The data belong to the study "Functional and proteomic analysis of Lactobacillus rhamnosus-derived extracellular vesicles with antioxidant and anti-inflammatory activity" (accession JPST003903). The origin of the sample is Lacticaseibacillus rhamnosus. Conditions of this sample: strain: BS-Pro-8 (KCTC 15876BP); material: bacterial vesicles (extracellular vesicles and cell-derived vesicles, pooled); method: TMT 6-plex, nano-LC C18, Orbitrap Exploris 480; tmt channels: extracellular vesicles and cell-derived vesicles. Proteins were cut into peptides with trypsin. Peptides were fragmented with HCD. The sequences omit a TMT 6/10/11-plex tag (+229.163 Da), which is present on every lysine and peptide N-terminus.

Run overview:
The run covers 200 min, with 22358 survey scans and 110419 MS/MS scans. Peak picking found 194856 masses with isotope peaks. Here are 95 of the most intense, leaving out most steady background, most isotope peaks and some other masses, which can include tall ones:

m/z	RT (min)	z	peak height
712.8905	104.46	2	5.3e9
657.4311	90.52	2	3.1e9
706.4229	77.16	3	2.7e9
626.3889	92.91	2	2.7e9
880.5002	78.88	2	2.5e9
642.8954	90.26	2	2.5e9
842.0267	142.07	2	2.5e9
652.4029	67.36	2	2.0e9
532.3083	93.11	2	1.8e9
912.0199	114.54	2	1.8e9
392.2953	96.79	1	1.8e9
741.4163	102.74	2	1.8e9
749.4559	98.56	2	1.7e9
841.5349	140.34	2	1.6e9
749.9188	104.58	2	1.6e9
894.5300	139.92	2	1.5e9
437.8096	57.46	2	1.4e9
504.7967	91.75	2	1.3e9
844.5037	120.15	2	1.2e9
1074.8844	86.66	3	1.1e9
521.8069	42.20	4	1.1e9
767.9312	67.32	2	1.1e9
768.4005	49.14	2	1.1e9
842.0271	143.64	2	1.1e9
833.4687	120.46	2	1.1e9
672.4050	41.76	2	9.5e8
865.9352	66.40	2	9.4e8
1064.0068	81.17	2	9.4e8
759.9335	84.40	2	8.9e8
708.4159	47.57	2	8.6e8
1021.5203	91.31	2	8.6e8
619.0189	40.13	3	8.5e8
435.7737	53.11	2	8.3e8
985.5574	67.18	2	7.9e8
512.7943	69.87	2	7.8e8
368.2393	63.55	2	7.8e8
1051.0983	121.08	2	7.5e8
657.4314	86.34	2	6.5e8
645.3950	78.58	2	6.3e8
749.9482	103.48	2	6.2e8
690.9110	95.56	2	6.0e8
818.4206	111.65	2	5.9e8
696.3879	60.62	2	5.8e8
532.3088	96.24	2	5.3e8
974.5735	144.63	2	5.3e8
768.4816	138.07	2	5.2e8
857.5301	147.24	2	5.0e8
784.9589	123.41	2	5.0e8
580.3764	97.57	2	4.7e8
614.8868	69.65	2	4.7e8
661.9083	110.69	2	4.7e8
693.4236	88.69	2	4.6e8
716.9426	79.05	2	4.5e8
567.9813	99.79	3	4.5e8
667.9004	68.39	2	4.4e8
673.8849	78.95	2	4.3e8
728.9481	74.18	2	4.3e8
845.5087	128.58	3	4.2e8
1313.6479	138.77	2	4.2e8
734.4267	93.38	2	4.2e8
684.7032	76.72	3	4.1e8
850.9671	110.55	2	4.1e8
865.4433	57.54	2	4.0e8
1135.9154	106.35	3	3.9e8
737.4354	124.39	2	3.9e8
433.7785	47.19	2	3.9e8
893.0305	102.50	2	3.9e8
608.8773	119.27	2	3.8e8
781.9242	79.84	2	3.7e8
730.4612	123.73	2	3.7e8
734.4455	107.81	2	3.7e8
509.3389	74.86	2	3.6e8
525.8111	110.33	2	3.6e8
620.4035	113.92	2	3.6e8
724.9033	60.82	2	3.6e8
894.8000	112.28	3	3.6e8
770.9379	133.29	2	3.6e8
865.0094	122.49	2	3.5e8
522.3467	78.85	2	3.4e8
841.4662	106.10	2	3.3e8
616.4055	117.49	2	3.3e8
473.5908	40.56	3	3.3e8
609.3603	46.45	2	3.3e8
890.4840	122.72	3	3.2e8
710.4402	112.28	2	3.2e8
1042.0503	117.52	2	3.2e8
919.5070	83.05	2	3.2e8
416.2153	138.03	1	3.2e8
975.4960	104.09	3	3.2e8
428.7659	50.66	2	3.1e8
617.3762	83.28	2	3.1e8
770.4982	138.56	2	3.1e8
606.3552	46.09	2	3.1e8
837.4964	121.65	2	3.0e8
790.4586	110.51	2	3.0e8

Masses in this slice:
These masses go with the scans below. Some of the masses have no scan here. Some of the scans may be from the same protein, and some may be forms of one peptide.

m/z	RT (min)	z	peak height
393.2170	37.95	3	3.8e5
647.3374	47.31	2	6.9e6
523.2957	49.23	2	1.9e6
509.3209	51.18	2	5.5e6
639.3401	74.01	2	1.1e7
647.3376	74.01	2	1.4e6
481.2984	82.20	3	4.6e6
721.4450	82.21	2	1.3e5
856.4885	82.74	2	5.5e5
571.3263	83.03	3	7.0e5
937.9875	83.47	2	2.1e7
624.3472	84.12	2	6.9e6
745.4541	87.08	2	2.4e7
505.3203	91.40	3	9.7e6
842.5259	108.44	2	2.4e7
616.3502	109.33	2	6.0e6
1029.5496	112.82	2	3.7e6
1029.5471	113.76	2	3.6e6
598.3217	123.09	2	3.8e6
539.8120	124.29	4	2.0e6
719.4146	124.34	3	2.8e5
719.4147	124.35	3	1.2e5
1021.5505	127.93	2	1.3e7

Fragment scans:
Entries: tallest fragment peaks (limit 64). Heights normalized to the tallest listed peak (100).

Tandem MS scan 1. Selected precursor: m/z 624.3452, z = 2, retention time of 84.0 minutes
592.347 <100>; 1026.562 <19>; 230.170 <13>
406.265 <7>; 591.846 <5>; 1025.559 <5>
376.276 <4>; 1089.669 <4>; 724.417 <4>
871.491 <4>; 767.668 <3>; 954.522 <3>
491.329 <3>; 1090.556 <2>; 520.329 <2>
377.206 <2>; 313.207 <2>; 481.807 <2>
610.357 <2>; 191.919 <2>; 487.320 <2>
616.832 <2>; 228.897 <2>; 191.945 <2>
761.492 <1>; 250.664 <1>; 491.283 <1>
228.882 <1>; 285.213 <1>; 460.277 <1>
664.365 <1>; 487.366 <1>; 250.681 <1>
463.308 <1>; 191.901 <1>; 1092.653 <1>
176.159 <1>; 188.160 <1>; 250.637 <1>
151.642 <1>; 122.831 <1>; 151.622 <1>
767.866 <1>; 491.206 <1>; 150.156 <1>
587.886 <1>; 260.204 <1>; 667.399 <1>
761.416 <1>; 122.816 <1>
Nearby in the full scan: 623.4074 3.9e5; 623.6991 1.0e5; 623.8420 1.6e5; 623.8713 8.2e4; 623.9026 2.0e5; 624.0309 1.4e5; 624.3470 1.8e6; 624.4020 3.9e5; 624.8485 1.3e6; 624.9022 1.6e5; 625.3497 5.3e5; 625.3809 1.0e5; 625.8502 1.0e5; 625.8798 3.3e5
Likeliest peptide: M(ox)FGFGSK
Probability: 90%
Matched peaks:
376.276	y1 +K
463.308	y2 +S
520.329	y3 +G
667.399	y4 +F
724.417	y5 +G
871.491	y6 +F
377.206	b1 +M(ox)
460.277	b2-CH4SO
664.365	b4-CH4SO
592.347	precursor-CH4SO²⁺
230.170	whole tag

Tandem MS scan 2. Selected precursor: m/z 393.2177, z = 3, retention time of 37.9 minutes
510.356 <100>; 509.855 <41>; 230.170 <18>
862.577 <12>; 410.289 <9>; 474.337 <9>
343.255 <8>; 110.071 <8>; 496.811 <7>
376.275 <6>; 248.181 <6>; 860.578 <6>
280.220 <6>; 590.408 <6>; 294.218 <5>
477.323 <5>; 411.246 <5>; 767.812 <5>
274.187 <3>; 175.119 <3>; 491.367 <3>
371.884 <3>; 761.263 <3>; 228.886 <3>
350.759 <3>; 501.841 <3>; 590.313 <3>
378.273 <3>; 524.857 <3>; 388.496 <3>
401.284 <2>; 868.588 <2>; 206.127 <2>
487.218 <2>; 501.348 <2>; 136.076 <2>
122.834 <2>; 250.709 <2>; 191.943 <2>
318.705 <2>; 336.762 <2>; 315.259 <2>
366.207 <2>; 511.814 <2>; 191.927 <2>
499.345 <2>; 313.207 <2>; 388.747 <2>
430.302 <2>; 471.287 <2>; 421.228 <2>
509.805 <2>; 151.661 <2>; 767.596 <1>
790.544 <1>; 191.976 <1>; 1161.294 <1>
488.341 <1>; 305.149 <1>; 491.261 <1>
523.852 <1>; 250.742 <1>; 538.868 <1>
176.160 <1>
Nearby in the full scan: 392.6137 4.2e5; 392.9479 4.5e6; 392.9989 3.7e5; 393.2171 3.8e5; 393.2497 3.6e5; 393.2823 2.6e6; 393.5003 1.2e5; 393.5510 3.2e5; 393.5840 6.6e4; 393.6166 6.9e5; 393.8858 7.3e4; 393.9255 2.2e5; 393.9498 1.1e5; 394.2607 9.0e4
Likeliest peptide: unidentified

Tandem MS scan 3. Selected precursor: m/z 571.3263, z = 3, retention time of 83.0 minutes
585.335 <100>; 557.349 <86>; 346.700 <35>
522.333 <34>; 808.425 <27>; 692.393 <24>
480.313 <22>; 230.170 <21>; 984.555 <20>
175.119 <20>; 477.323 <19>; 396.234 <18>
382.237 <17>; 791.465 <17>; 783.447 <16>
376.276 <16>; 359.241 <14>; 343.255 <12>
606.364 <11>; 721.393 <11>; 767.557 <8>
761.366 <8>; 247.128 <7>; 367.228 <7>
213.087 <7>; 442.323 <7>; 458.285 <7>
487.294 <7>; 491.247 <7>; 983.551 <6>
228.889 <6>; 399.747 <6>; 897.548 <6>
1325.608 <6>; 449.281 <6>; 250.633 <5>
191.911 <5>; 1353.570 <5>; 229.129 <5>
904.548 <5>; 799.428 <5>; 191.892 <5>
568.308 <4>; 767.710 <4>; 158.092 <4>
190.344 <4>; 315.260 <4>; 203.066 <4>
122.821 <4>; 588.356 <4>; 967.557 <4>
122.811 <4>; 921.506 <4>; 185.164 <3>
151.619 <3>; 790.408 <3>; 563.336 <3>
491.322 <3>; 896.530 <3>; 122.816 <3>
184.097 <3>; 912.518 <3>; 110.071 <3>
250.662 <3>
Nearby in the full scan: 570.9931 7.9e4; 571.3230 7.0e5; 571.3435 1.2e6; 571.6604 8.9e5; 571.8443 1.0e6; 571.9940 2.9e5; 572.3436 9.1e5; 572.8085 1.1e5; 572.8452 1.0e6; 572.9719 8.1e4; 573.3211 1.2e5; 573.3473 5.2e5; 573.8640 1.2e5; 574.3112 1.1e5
Likeliest peptide: HLPDVISDETK
Probability: 99%
Matched peaks:
376.276	y1 +K
477.323	y2 +T
606.364	y3 +E
721.393	y4 +D
808.425	y5 +S
921.506	y6 +I
568.308	y8²⁺ +DV
367.228	b1 +H
480.313	b2 +L
692.393	b4 +PD
346.700	b4²⁺
791.465	b5 +V
396.234	b5²⁺
904.548	b6 +I
588.356	y3-H2O
790.408	y5-H2O
110.071	imm(H)
230.170	whole tag
Likely also present: LVDPEIAR (2+, m/z 571.34): y1 175.119, y3 359.241, b2 442.323, b3 557.349, y5 585.335, b5 783.447, y7 799.428, b6 896.530

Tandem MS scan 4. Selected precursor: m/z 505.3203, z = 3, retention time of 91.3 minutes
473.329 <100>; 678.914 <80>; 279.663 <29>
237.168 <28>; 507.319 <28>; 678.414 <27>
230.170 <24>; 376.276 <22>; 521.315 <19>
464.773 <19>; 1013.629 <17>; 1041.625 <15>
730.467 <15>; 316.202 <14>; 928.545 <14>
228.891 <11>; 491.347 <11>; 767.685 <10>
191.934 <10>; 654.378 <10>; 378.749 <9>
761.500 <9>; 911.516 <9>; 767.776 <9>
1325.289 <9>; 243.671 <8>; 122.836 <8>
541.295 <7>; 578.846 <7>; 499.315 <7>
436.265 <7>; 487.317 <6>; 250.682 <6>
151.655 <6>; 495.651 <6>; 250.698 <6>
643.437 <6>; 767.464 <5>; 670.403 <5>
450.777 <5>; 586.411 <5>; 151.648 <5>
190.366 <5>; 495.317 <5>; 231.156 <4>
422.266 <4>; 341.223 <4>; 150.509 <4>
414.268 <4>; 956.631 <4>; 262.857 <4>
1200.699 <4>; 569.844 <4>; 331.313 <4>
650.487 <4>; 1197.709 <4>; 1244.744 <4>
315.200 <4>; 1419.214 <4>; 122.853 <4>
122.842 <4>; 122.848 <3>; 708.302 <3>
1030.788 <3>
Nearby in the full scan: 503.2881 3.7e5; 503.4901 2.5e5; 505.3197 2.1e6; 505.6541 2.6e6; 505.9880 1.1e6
Likeliest peptide: GRDLLSGLPK
Probability: 99%
Matched peaks:
376.276	y1 +K
473.329	y2 +P
237.168	y2²⁺
586.411	y3 +L
643.437	y4 +G
730.467	y5 +S
956.631	y7 +LL
279.663	b3²⁺ +GRD
436.265	b6²⁺ +LLS
928.545	b7 +G
464.773	b7²⁺
1041.625	b8 +L
521.315	b8²⁺
569.844	b9²⁺ +P
541.295	b3-NH3
654.378	b4-NH3
767.464	b5-NH3
911.516	b7-NH3
1013.629	a8
499.315	precursor-H2O³⁺
230.170	whole tag

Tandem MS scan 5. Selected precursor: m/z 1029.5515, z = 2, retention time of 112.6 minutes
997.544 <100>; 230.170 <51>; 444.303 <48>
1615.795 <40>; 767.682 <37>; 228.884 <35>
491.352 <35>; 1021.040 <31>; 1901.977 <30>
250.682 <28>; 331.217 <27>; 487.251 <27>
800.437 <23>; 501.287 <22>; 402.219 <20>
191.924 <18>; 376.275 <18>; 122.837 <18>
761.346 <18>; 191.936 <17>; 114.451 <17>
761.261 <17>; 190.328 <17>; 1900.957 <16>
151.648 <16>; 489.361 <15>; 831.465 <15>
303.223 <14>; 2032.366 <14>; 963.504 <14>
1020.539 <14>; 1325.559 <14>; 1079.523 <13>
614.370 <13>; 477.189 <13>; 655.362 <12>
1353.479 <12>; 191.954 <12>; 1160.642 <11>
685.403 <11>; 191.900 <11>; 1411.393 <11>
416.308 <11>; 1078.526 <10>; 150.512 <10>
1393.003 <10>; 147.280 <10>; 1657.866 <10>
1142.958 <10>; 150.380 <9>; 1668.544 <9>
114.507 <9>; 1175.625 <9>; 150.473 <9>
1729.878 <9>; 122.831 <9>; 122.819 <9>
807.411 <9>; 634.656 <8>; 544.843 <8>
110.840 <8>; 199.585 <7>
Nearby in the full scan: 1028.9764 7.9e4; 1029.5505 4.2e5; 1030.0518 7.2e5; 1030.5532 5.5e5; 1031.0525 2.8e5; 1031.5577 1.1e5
Likeliest peptide: DGVIADYDTTAAM(ox)LK
Probability: 99%
Matched peaks:
376.275	y1 +K
489.361	y2 +L
402.219	b2 +DG
501.287	b3 +V
614.370	b4 +I
685.403	b5 +A
800.437	b6 +D
963.504	b7 +Y
1078.526	b8 +D
997.544	precursor-CH4SO²⁺
1020.539	precursor-H2O²⁺
1021.040	precursor-NH3²⁺
230.170	whole tag
1079.523	b8 13C

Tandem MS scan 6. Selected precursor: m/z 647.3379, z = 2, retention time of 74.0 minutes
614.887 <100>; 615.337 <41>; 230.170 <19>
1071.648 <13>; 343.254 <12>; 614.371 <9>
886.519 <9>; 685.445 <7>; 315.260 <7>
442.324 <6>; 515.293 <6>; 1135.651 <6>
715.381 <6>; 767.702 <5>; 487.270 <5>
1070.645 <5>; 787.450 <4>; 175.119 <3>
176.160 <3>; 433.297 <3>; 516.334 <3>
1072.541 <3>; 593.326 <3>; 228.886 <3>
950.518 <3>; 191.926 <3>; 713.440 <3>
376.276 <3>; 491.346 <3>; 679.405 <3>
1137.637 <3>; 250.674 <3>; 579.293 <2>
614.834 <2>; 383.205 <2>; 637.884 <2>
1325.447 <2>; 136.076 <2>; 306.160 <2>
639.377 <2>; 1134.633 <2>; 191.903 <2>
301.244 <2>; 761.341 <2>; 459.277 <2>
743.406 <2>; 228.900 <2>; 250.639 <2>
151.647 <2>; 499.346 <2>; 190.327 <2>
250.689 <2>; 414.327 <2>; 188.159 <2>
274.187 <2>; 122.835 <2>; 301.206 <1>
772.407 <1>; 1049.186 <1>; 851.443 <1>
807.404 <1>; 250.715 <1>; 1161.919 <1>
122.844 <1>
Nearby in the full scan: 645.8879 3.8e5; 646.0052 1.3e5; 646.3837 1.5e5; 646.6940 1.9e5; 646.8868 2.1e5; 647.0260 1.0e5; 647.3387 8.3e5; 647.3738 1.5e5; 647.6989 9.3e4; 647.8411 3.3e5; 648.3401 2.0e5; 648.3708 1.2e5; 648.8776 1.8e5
Likeliest peptide: AADIDGM(ox)TVR
Probability: 90%
Matched peaks:
175.119	y1 +R
274.187	y2 +V
579.293	y5 +GM(ox)T
807.404	y7 +ID
301.206	b1 +A
487.270	b3 +AD
715.381	b5 +ID
772.407	b6 +G
515.293	y5-CH4SO
743.406	y7-CH4SO
459.277	a3
615.337	precursor-CH4SO²⁺
230.170	whole tag

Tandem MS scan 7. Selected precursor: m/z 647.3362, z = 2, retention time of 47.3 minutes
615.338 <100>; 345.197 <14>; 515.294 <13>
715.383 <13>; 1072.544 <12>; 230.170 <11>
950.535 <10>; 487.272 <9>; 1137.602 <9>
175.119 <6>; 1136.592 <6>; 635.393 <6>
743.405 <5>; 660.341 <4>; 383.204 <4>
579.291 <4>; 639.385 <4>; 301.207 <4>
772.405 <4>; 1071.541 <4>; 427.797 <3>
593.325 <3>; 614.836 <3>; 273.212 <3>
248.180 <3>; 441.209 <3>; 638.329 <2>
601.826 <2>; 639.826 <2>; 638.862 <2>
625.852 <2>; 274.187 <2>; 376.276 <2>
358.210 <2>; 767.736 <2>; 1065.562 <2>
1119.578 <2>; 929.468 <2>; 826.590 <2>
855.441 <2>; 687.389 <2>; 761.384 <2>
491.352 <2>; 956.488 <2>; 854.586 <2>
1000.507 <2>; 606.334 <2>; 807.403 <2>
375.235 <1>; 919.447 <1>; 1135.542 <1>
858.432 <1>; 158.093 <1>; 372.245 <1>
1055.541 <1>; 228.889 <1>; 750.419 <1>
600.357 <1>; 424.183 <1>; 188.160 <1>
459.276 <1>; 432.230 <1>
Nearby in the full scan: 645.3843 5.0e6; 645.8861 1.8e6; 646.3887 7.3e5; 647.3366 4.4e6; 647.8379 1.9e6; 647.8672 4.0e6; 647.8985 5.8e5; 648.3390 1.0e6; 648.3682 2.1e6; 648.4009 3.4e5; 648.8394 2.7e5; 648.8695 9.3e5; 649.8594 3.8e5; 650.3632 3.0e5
Same precursor as scan 6, but 27 min earlier. Shared peaks include that scan's b1, b3, b5, b6, y1, y2, y5 and y7.
Likeliest peptide: AADIDGM(ox)TVR
Probability: 99%
Matched peaks:
175.119	y1 +R
274.187	y2 +V
375.235	y3 +T
579.291	y5 +GM(ox)
807.403	y7 +ID
301.207	b1 +A
372.245	b2 +A
487.272	b3 +D
600.357	b4 +I
715.383	b5 +D
772.405	b6 +G
919.447	b7 +M(ox)
158.093	y1-NH3
358.210	y3-NH3
515.294	y5-CH4SO
743.405	y7-CH4SO
858.432	y8-CH4SO
929.468	y9-CH4SO
855.441	b7-CH4SO
956.488	b8-CH4SO
273.212	a1
459.276	a3
687.389	a5
615.338	precursor-CH4SO²⁺
638.329	precursor-H2O²⁺
230.170	whole tag

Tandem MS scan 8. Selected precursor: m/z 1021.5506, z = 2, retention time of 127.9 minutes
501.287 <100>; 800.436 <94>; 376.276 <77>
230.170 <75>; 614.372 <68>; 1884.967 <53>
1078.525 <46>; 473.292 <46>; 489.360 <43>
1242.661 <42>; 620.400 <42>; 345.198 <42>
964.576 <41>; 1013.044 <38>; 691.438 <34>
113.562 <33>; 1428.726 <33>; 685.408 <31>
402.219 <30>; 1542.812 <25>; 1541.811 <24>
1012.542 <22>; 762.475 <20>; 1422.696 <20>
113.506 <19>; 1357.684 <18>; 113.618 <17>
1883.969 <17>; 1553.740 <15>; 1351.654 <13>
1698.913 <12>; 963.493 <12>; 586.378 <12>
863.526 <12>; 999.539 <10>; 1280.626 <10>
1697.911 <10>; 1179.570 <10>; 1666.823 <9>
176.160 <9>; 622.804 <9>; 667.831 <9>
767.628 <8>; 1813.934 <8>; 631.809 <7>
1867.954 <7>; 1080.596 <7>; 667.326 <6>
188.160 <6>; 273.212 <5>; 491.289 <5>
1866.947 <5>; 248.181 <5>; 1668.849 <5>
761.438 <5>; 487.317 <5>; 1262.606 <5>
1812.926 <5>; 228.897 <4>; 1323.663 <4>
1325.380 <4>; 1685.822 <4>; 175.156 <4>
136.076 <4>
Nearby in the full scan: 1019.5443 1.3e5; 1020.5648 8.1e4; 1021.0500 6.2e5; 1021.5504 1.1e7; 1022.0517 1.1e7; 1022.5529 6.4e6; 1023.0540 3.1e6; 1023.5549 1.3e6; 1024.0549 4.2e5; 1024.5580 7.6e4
Against scan 5, the neutral mass is about 16.00 Da lighter. Shared peaks include that scan's b3, b4, b5, b6, b7, b8, y1 and y2.
Likeliest peptide: DGVIADYDTTAAMLK
Probability: 99%
Matched peaks:
376.276	y1 +K
489.360	y2 +L
620.400	y3 +M
691.438	y4 +A
762.475	y5 +A
863.526	y6 +T
964.576	y7 +T
1242.661	y9 +YD
1357.684	y10 +D
1428.726	y11 +A
1541.811	y12 +I
1697.911	y14 +GV
345.198	b1 +D
402.219	b2 +G
501.287	b3 +V
614.372	b4 +I
685.408	b5 +A
800.436	b6 +D
963.493	b7 +Y
1078.525	b8 +D
1179.570	b9 +T
1280.626	b10 +T
1351.654	b11 +A
1422.696	b12 +A
1553.740	b13 +M
1666.823	b14 +L
1262.606	b10-H2O
473.292	a3
586.378	a4
1323.663	a11
1012.542	precursor-H2O²⁺
1013.044	precursor-NH3²⁺
136.076	imm(Y)
230.170	whole tag
1542.812	y12 13C
1698.913	y14 13C

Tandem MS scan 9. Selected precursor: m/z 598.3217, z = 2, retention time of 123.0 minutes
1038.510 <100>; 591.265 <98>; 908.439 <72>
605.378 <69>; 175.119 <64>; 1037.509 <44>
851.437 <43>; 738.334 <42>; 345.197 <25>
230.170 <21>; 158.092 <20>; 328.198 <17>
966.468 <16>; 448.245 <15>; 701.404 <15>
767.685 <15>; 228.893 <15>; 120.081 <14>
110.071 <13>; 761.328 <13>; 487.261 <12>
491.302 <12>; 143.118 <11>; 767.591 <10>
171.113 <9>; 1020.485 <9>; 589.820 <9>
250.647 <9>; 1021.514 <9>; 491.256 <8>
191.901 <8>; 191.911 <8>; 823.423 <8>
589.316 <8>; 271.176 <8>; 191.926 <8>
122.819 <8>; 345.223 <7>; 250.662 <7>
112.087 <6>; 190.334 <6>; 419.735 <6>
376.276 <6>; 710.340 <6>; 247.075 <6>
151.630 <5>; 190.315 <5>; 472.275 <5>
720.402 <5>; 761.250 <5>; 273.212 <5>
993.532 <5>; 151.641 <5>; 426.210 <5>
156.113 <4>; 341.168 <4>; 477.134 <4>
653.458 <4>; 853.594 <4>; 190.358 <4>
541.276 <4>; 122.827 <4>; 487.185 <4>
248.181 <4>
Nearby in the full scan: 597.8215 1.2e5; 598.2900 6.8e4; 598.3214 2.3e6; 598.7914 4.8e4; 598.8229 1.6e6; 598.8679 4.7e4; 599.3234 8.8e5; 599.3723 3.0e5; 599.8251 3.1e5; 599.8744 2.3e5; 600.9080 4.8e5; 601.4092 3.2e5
Likeliest peptide: DMDFLGIR
Probability: 99%
Matched peaks:
175.119	y1 +R
345.223	y3 +GI
605.378	y5 +FL
720.402	y6 +D
851.437	y7 +M
345.197	b1 +D
591.265	b3 +MD
738.334	b4 +F
908.439	b6 +LG
1021.514	b7 +I
158.092	y1-NH3
271.176	y2-NH3
328.198	y3-NH3
448.245	a2
710.340	a4
993.532	a7
589.316	precursor-H2O²⁺
143.118	internal LG-CO
171.113	internal LG
247.075	internal MD
112.087	imm(R-NH3)
120.081	imm(F)
230.170	whole tag
589.820	precursor-H2O²⁺ 13C

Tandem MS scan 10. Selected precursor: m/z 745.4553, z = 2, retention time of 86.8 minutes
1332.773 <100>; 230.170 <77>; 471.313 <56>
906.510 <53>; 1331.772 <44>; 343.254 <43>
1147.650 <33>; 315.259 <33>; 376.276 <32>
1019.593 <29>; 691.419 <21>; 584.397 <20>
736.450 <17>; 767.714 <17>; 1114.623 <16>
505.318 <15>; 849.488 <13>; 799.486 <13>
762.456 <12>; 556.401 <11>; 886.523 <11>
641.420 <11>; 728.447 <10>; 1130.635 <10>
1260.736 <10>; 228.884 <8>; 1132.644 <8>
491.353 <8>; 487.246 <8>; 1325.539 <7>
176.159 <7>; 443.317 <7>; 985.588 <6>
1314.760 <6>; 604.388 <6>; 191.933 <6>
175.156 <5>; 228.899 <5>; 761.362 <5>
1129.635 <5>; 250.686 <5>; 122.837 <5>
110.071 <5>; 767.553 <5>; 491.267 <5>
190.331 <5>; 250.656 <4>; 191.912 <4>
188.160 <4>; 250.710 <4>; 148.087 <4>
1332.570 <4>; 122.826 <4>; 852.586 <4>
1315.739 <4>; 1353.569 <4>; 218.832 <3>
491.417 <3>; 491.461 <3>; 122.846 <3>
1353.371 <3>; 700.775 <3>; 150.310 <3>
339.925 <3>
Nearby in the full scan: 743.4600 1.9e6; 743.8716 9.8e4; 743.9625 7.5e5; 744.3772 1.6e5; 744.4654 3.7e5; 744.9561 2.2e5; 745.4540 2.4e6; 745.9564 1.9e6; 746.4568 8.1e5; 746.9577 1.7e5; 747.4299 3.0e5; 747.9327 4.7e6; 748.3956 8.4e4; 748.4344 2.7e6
Likeliest peptide: IQIGSASVEK
Probability: 99%
Matched peaks:
376.276	y1 +K
505.318	y2 +E
604.388	y3 +V
691.419	y4 +S
762.456	y5 +A
849.488	y6 +S
906.510	y7 +G
1019.593	y8 +I
1147.650	y9 +Q
343.254	b1 +I
471.313	b2 +Q
584.397	b3 +I
641.420	b4 +G
728.447	b5 +S
799.486	b6 +A
886.523	b7 +S
985.588	b8 +V
1114.623	b9 +E
1129.635	y9-H2O
1130.635	y9-NH3
315.259	a1
443.317	a2
556.401	a3
736.450	precursor-H2O²⁺
230.170	whole tag

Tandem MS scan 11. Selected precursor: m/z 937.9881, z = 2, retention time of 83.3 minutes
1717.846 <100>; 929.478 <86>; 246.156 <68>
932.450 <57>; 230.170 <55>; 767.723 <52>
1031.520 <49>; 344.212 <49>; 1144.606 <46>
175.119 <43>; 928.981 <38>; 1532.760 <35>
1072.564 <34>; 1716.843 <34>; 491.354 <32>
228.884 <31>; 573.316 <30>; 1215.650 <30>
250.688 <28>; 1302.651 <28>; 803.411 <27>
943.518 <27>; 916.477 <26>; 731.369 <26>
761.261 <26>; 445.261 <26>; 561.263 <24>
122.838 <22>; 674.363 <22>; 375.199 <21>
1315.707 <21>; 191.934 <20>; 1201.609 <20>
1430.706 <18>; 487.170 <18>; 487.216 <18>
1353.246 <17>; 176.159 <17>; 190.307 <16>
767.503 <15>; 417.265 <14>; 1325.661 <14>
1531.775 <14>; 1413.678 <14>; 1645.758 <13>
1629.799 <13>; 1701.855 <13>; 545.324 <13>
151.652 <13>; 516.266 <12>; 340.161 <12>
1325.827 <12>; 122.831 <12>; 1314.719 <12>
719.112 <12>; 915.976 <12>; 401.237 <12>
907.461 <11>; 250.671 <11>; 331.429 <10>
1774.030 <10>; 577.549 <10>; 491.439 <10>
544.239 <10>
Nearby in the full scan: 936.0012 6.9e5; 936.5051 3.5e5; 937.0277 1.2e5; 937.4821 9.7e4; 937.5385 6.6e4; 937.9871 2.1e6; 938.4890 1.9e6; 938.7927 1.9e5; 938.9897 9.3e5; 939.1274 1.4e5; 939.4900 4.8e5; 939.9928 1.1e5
Likeliest peptide: NTQTEEVIAVGEEAR
Probability: 99%
Matched peaks:
175.119	y1 +R
246.156	y2 +A
375.199	y3 +E
561.263	y5 +GE
731.369	y7 +AV
943.518	y9 +VI
1072.564	y10 +E
1201.609	y11 +E
1302.651	y12 +T
1430.706	y13 +Q
1531.775	y14 +T
344.212	b1 +N
445.261	b2 +T
573.316	b3 +Q
674.363	b4 +T
803.411	b5 +E
932.450	b6 +E
1031.520	b7 +V
1144.606	b8 +I
1215.650	b9 +A
1314.719	b10 +V
1629.799	b13 +GEE
487.216	y4-NH3
544.239	y5-NH3
1413.678	y13-NH3
417.265	a2
545.324	a3
928.981	precursor-H2O²⁺
929.478	precursor-NH3²⁺
230.170	whole tag

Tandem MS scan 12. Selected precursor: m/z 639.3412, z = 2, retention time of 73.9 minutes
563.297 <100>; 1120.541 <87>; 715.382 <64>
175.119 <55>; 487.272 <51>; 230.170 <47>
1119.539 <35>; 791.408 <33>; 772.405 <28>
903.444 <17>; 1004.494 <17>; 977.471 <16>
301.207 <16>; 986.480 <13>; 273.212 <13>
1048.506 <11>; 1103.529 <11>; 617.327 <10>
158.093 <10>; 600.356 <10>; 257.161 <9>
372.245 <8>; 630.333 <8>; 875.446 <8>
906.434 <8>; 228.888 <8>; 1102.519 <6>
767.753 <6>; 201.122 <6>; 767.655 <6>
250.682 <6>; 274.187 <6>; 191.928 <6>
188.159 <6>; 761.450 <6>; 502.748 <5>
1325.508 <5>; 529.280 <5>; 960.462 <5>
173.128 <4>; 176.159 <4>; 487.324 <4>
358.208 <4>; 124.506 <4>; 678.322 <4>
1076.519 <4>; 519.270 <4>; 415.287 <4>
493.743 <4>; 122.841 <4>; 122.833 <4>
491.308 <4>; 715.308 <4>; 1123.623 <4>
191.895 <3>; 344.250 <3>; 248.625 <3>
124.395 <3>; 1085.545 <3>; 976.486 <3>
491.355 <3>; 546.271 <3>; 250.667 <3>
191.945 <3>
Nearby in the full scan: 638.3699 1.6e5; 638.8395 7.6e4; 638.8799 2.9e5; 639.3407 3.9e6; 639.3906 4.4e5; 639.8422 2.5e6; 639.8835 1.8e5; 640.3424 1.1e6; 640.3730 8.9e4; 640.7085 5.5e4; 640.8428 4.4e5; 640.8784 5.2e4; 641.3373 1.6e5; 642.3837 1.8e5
Against scan 7, the neutral mass is about 15.99 Da lighter. Recurring here: that scan's b1, b2, b3, b4, b5, b6, y1 and y2. Moved by the same mass: that scan's b7 to 903.444, y5 to 563.297, y7 to 791.408.
Likeliest peptide: AADIDGMTVR
Probability: 99%
Matched peaks:
175.119	y1 +R
274.187	y2 +V
563.297	y5 +GMT
678.322	y6 +D
791.408	y7 +I
906.434	y8 +D
977.471	y9 +A
301.207	b1 +A
372.245	b2 +A
487.272	b3 +D
600.356	b4 +I
715.382	b5 +D
772.405	b6 +G
903.444	b7 +M
1004.494	b8 +T
158.093	y1-NH3
257.161	y2-NH3
358.208	y3-NH3
546.271	y5-NH3
986.480	b8-H2O
1085.545	b9-H2O
273.212	a1
344.250	a2
875.446	a7
630.333	precursor-H2O²⁺
173.128	internal TV-CO
201.122	internal TV
230.170	whole tag

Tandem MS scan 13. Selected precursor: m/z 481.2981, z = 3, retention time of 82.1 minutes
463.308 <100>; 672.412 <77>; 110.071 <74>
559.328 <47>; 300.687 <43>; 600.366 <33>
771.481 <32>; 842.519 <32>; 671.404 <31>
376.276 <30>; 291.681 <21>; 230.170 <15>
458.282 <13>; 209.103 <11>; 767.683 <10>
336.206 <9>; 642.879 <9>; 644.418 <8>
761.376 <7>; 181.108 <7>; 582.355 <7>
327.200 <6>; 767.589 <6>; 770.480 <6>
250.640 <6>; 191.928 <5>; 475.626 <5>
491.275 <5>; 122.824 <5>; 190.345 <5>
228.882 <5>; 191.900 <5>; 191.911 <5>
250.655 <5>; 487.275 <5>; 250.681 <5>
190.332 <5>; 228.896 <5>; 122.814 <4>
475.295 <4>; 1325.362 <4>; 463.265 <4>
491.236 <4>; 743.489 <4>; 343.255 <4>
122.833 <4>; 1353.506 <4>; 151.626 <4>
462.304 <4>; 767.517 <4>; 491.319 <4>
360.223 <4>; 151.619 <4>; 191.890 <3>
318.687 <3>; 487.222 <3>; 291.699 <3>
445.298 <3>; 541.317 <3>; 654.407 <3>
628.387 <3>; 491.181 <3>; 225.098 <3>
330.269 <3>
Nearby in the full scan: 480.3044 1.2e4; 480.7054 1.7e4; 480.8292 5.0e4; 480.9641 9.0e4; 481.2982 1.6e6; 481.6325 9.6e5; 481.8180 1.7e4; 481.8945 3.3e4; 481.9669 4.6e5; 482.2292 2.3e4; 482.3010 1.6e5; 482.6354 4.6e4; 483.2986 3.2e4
Likeliest peptide: LDTLVAHSK
Probability: 99%
Matched peaks:
376.276	y1 +K
463.308	y2 +S
600.366	y3 +H
300.687	y3²⁺
671.404	y4 +A
336.206	y4²⁺
343.255	b1 +L
458.282	b2 +D
559.328	b3 +T
672.412	b4 +L
771.481	b5 +V
842.519	b6 +A
445.298	y2-H2O
582.355	y3-H2O
291.681	y3-H2O²⁺
327.200	y4-H2O²⁺
541.317	b3-H2O
654.407	b4-H2O
644.418	a4
743.489	a5
475.295	precursor-H2O³⁺
475.626	precursor-NH3³⁺
181.108	internal AH-CO
209.103	internal AH
225.098	internal HS
110.071	imm(H)
230.170	whole tag

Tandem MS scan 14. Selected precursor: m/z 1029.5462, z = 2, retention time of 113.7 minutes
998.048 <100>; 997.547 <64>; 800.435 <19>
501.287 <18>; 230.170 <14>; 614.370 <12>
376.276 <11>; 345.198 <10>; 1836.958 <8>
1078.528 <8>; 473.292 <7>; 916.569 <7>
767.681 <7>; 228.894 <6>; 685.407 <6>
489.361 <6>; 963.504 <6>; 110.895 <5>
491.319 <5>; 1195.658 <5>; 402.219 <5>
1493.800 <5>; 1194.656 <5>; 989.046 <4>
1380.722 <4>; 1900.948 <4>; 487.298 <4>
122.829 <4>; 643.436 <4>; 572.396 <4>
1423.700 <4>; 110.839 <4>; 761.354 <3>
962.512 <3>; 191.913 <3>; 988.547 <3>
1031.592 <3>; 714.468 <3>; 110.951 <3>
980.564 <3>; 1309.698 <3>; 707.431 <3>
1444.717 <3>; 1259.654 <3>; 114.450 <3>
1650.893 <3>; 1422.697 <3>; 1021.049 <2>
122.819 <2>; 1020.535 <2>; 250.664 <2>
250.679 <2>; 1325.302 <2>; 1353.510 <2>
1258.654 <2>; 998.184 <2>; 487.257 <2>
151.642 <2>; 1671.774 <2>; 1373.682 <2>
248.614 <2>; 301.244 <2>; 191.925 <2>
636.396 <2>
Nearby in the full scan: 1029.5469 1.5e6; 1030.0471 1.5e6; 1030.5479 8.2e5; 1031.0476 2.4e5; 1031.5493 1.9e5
Same precursor as scan 5. The peaks in common include scan 5's b3, b4, b5, b6, b7, b8, y1 and y2.
Likeliest peptide: DGVIADYDTTAAM(ox)LK
Probability: 99%
Matched peaks:
376.276	y1 +K
489.361	y2 +L
636.396	y3 +M(ox)
707.431	y4 +A
980.564	y7 +TTA
1258.654	y9 +YD
1373.682	y10 +D
1444.717	y11 +A
345.198	b1 +D
402.219	b2 +G
501.287	b3 +V
614.370	b4 +I
685.407	b5 +A
800.435	b6 +D
963.504	b7 +Y
1078.528	b8 +D
1422.697	b12
572.396	y3-CH4SO
643.436	y4-CH4SO
714.468	y5-CH4SO
916.569	y7-CH4SO
1031.592	y8-CH4SO
1194.656	y9-CH4SO
1380.722	y11-CH4SO
1493.800	y12-CH4SO
473.292	a3
997.547	precursor-CH4SO²⁺
1020.535	precursor-H2O²⁺
230.170	whole tag
998.048	precursor-CH4SO²⁺ 13C
1195.658	y9-CH4SO 13C
1259.654	y9 13C
1423.700	b12 13C

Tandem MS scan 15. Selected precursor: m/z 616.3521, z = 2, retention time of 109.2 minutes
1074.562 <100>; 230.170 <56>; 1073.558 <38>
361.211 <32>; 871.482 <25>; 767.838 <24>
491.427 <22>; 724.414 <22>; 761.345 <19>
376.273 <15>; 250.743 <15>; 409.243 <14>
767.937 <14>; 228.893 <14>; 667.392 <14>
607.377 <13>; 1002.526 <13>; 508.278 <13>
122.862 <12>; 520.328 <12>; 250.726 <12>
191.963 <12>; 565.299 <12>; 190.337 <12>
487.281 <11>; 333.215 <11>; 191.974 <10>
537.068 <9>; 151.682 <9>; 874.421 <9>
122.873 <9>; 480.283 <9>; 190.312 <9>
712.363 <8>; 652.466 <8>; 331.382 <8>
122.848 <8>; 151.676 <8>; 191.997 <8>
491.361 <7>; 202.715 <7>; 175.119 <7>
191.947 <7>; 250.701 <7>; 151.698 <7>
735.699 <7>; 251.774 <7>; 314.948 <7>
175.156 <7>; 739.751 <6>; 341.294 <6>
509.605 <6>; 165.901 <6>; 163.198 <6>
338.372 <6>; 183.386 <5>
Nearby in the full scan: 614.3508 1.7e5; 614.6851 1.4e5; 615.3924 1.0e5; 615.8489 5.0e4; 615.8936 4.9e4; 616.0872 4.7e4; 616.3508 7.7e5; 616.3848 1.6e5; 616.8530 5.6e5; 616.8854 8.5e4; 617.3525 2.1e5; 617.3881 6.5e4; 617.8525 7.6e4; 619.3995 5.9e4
Against scan 1, the neutral mass is about 15.99 Da lighter. The peaks in common include scan 1's y1, y3, y4, y5 and y6. Shifted by that mass: that scan's b1 to 361.211.
Likeliest peptide: MFGFGSK
Probability: 99%
Matched peaks:
376.273	y1 +K
520.328	y3 +GS
667.392	y4 +F
724.414	y5 +G
871.482	y6 +F
361.211	b1 +M
508.278	b2 +F
565.299	b3 +G
712.363	b4 +F
333.215	a1
480.283	a2
230.170	whole tag

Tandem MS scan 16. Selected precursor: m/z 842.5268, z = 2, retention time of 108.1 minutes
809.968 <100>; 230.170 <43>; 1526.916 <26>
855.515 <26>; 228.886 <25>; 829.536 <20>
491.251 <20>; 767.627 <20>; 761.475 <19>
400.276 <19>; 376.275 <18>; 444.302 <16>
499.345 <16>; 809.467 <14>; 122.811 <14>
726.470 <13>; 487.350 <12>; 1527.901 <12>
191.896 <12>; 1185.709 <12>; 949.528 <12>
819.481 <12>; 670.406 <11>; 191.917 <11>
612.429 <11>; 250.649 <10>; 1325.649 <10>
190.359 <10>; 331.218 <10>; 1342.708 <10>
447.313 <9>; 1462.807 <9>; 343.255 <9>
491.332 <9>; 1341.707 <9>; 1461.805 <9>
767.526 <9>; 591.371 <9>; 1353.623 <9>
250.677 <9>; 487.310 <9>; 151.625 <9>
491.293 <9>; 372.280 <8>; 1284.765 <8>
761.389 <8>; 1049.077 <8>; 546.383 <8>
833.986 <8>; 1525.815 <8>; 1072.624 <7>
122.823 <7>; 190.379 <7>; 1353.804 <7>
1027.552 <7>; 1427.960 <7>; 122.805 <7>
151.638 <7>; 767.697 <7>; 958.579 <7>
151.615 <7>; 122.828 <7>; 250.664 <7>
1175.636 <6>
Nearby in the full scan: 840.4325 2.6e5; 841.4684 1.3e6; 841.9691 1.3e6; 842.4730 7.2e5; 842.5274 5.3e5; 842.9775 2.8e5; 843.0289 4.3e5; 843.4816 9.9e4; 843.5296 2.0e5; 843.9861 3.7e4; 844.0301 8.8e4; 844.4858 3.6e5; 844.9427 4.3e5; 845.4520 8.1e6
Likeliest peptide: GIVLNEPSVVAK
Probability: 99%
Matched peaks:
376.275	y1 +K
447.313	y2 +A
546.383	y3 +V
829.536	y6 +PSV
958.579	y7 +E
1072.624	y8 +N
1185.709	y9 +L
1284.765	y10 +V
400.276	b2 +GI
499.345	b3 +V
612.429	b4 +L
726.470	b5 +N
855.515	b6 +E
372.280	a2
230.170	whole tag

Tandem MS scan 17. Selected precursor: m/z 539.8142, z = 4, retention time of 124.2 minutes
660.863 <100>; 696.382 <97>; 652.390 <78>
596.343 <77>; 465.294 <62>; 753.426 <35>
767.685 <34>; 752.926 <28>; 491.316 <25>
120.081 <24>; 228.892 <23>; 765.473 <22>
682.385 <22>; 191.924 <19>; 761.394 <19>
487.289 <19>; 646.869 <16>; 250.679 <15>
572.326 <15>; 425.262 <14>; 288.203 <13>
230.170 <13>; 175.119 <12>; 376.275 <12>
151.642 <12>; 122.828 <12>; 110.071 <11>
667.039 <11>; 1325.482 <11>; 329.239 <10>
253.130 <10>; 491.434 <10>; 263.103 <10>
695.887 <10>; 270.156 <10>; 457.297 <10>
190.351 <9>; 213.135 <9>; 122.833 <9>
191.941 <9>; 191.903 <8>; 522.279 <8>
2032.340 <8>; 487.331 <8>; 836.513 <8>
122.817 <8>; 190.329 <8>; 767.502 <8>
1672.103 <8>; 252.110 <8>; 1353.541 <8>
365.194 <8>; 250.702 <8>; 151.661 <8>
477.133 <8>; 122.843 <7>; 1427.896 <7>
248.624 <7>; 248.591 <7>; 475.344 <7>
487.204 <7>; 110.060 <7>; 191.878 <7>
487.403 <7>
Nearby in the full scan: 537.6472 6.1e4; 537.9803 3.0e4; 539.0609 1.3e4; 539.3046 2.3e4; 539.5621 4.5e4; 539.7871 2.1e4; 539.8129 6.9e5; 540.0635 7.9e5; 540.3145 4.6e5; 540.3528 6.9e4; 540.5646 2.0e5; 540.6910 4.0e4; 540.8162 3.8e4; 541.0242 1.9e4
Likeliest peptide: VAGDKFDEAIINHLR
Probability: 99%
Matched peaks:
175.119	y1 +R
288.203	y2 +L
425.262	y3 +H
213.135	y3²⁺
270.156	y4²⁺ +N
652.390	y5 +I
765.473	y6 +I
836.513	y7 +A
329.239	b1 +V
457.297	b3 +AG
572.326	b4 +D
465.294	b5²⁺ +K
596.343	b7²⁺ +FD
660.863	b8²⁺ +E
696.382	b9²⁺ +A
752.926	b10²⁺ +I
522.279	y4-NH3
252.110	internal NH
263.103	internal FD
365.194	internal INH
110.071	imm(H)
120.081	imm(F)
230.170	whole tag
753.426	b10²⁺ 13C

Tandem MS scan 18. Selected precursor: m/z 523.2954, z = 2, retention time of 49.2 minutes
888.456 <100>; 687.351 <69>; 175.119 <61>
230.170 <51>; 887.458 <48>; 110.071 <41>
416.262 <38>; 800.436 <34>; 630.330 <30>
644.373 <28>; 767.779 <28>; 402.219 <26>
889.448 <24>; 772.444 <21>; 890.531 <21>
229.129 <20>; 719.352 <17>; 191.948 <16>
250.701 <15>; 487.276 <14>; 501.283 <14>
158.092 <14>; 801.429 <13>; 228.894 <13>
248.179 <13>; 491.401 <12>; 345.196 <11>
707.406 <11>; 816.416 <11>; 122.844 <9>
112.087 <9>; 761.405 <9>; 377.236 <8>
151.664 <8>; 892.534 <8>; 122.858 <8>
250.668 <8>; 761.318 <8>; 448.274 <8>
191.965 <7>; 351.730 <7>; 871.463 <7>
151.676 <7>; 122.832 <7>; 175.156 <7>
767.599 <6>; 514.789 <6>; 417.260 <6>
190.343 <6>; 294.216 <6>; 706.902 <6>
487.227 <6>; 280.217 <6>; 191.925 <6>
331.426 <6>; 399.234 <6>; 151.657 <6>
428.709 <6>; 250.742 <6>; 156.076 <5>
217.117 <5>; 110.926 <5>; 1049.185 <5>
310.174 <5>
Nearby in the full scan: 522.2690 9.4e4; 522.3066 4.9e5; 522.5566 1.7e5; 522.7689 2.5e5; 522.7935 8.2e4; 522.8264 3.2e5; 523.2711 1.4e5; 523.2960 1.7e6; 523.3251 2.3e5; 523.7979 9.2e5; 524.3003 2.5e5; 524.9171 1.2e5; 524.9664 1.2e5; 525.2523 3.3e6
Likeliest peptide: GDVEGLAR
Probability: 90%
Matched peaks:
175.119	y1 +R
416.262	y4 +GLA
644.373	y6 +VE
402.219	b2 +GD
501.283	b3 +V
630.330	b4 +E
687.351	b5 +G
800.436	b6 +L
158.092	y1-NH3
229.129	y2-NH3
399.234	y4-NH3
772.444	a6
112.087	imm(R-NH3)
230.170	whole tag

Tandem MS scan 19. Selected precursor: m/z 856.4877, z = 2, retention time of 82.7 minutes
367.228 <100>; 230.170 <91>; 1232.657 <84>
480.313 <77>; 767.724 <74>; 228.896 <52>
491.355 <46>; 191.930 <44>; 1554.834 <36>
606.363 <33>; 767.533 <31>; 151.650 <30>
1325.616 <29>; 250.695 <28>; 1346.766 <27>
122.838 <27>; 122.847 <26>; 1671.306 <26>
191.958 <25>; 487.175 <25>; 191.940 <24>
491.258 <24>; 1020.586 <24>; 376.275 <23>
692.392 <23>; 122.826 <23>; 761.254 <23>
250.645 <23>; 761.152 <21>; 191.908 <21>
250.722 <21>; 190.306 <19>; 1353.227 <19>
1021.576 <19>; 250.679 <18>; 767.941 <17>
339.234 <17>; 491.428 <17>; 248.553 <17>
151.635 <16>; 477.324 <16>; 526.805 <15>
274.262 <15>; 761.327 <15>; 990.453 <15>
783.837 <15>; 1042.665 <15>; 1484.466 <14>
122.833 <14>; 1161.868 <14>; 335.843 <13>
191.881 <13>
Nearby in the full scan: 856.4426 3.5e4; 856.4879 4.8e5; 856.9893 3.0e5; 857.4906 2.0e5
Same neutral mass as scan 3, at another charge and at about the same time. The peaks in common include that scan's b1, b2, b4, y1, y2 and y3.
Likeliest peptide: HLPDVISDETK
Probability: 99%
Matched peaks:
376.275	y1 +K
477.324	y2 +T
606.363	y3 +E
1232.657	y9
367.228	b1 +H
480.313	b2 +L
692.392	b4 +PD
339.234	a1
230.170	whole tag

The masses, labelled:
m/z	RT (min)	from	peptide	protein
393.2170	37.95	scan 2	not assigned	-
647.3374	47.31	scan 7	AADIDGM(ox)TVR	mreB
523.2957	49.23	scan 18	GDVEGLAR	Polysaccharide biosynthesis protein (A0AB74IEN4)
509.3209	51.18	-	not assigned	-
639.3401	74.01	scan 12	AADIDGMTVR	mreB
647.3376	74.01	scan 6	AADIDGM(ox)TVR	mreB
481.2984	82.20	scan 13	LDTLVAHSK	Polysaccharide biosynthesis protein (A0AB74IEN4)
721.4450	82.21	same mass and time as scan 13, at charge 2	LDTLVAHSK	Polysaccharide biosynthesis protein (A0AB74IEN4)
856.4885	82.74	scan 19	HLPDVISDETK	mreB
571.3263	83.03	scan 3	HLPDVISDETK	mreB
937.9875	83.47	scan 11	NTQTEEVIAVGEEAR	mreB
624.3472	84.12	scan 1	M(ox)FGFGSK	mreB
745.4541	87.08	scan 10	IQIGSASVEK	mreB
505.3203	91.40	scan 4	GRDLLSGLPK	mreB
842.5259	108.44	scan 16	GIVLNEPSVVAK	mreB
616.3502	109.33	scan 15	MFGFGSK	mreB
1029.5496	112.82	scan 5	DGVIADYDTTAAM(ox)LK	mreB
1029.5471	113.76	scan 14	DGVIADYDTTAAM(ox)LK	mreB
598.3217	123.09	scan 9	DMDFLGIR	Polysaccharide biosynthesis protein (A0AB74IEN4)
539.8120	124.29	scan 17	VAGDKFDEAIINHLR	mreB
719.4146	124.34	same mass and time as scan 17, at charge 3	VAGDKFDEAIINHLR	mreB
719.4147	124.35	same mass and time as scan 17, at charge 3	VAGDKFDEAIINHLR	mreB
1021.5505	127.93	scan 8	DGVIADYDTTAAMLK	mreB

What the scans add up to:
- Scans 1, 3, 4, 5, 6, 7, 8, 10, 11, 12, 14, 15, 16, 17 and 19: 9 peptides of Cell shape-determining protein MreB (mreB, A0AAP8LX40). These scans cover residues 1-7, 26-52, 70-84, 178-192, 209-238 and 293-303 of its 333 residues.
- Scans 9, 13 and 18: 3 peptides of Polysaccharide biosynthesis protein (E6L36_10660, A0AB74IEN4). These scans cover residues 229-237, 331-338 and 372-379 of its 547 residues.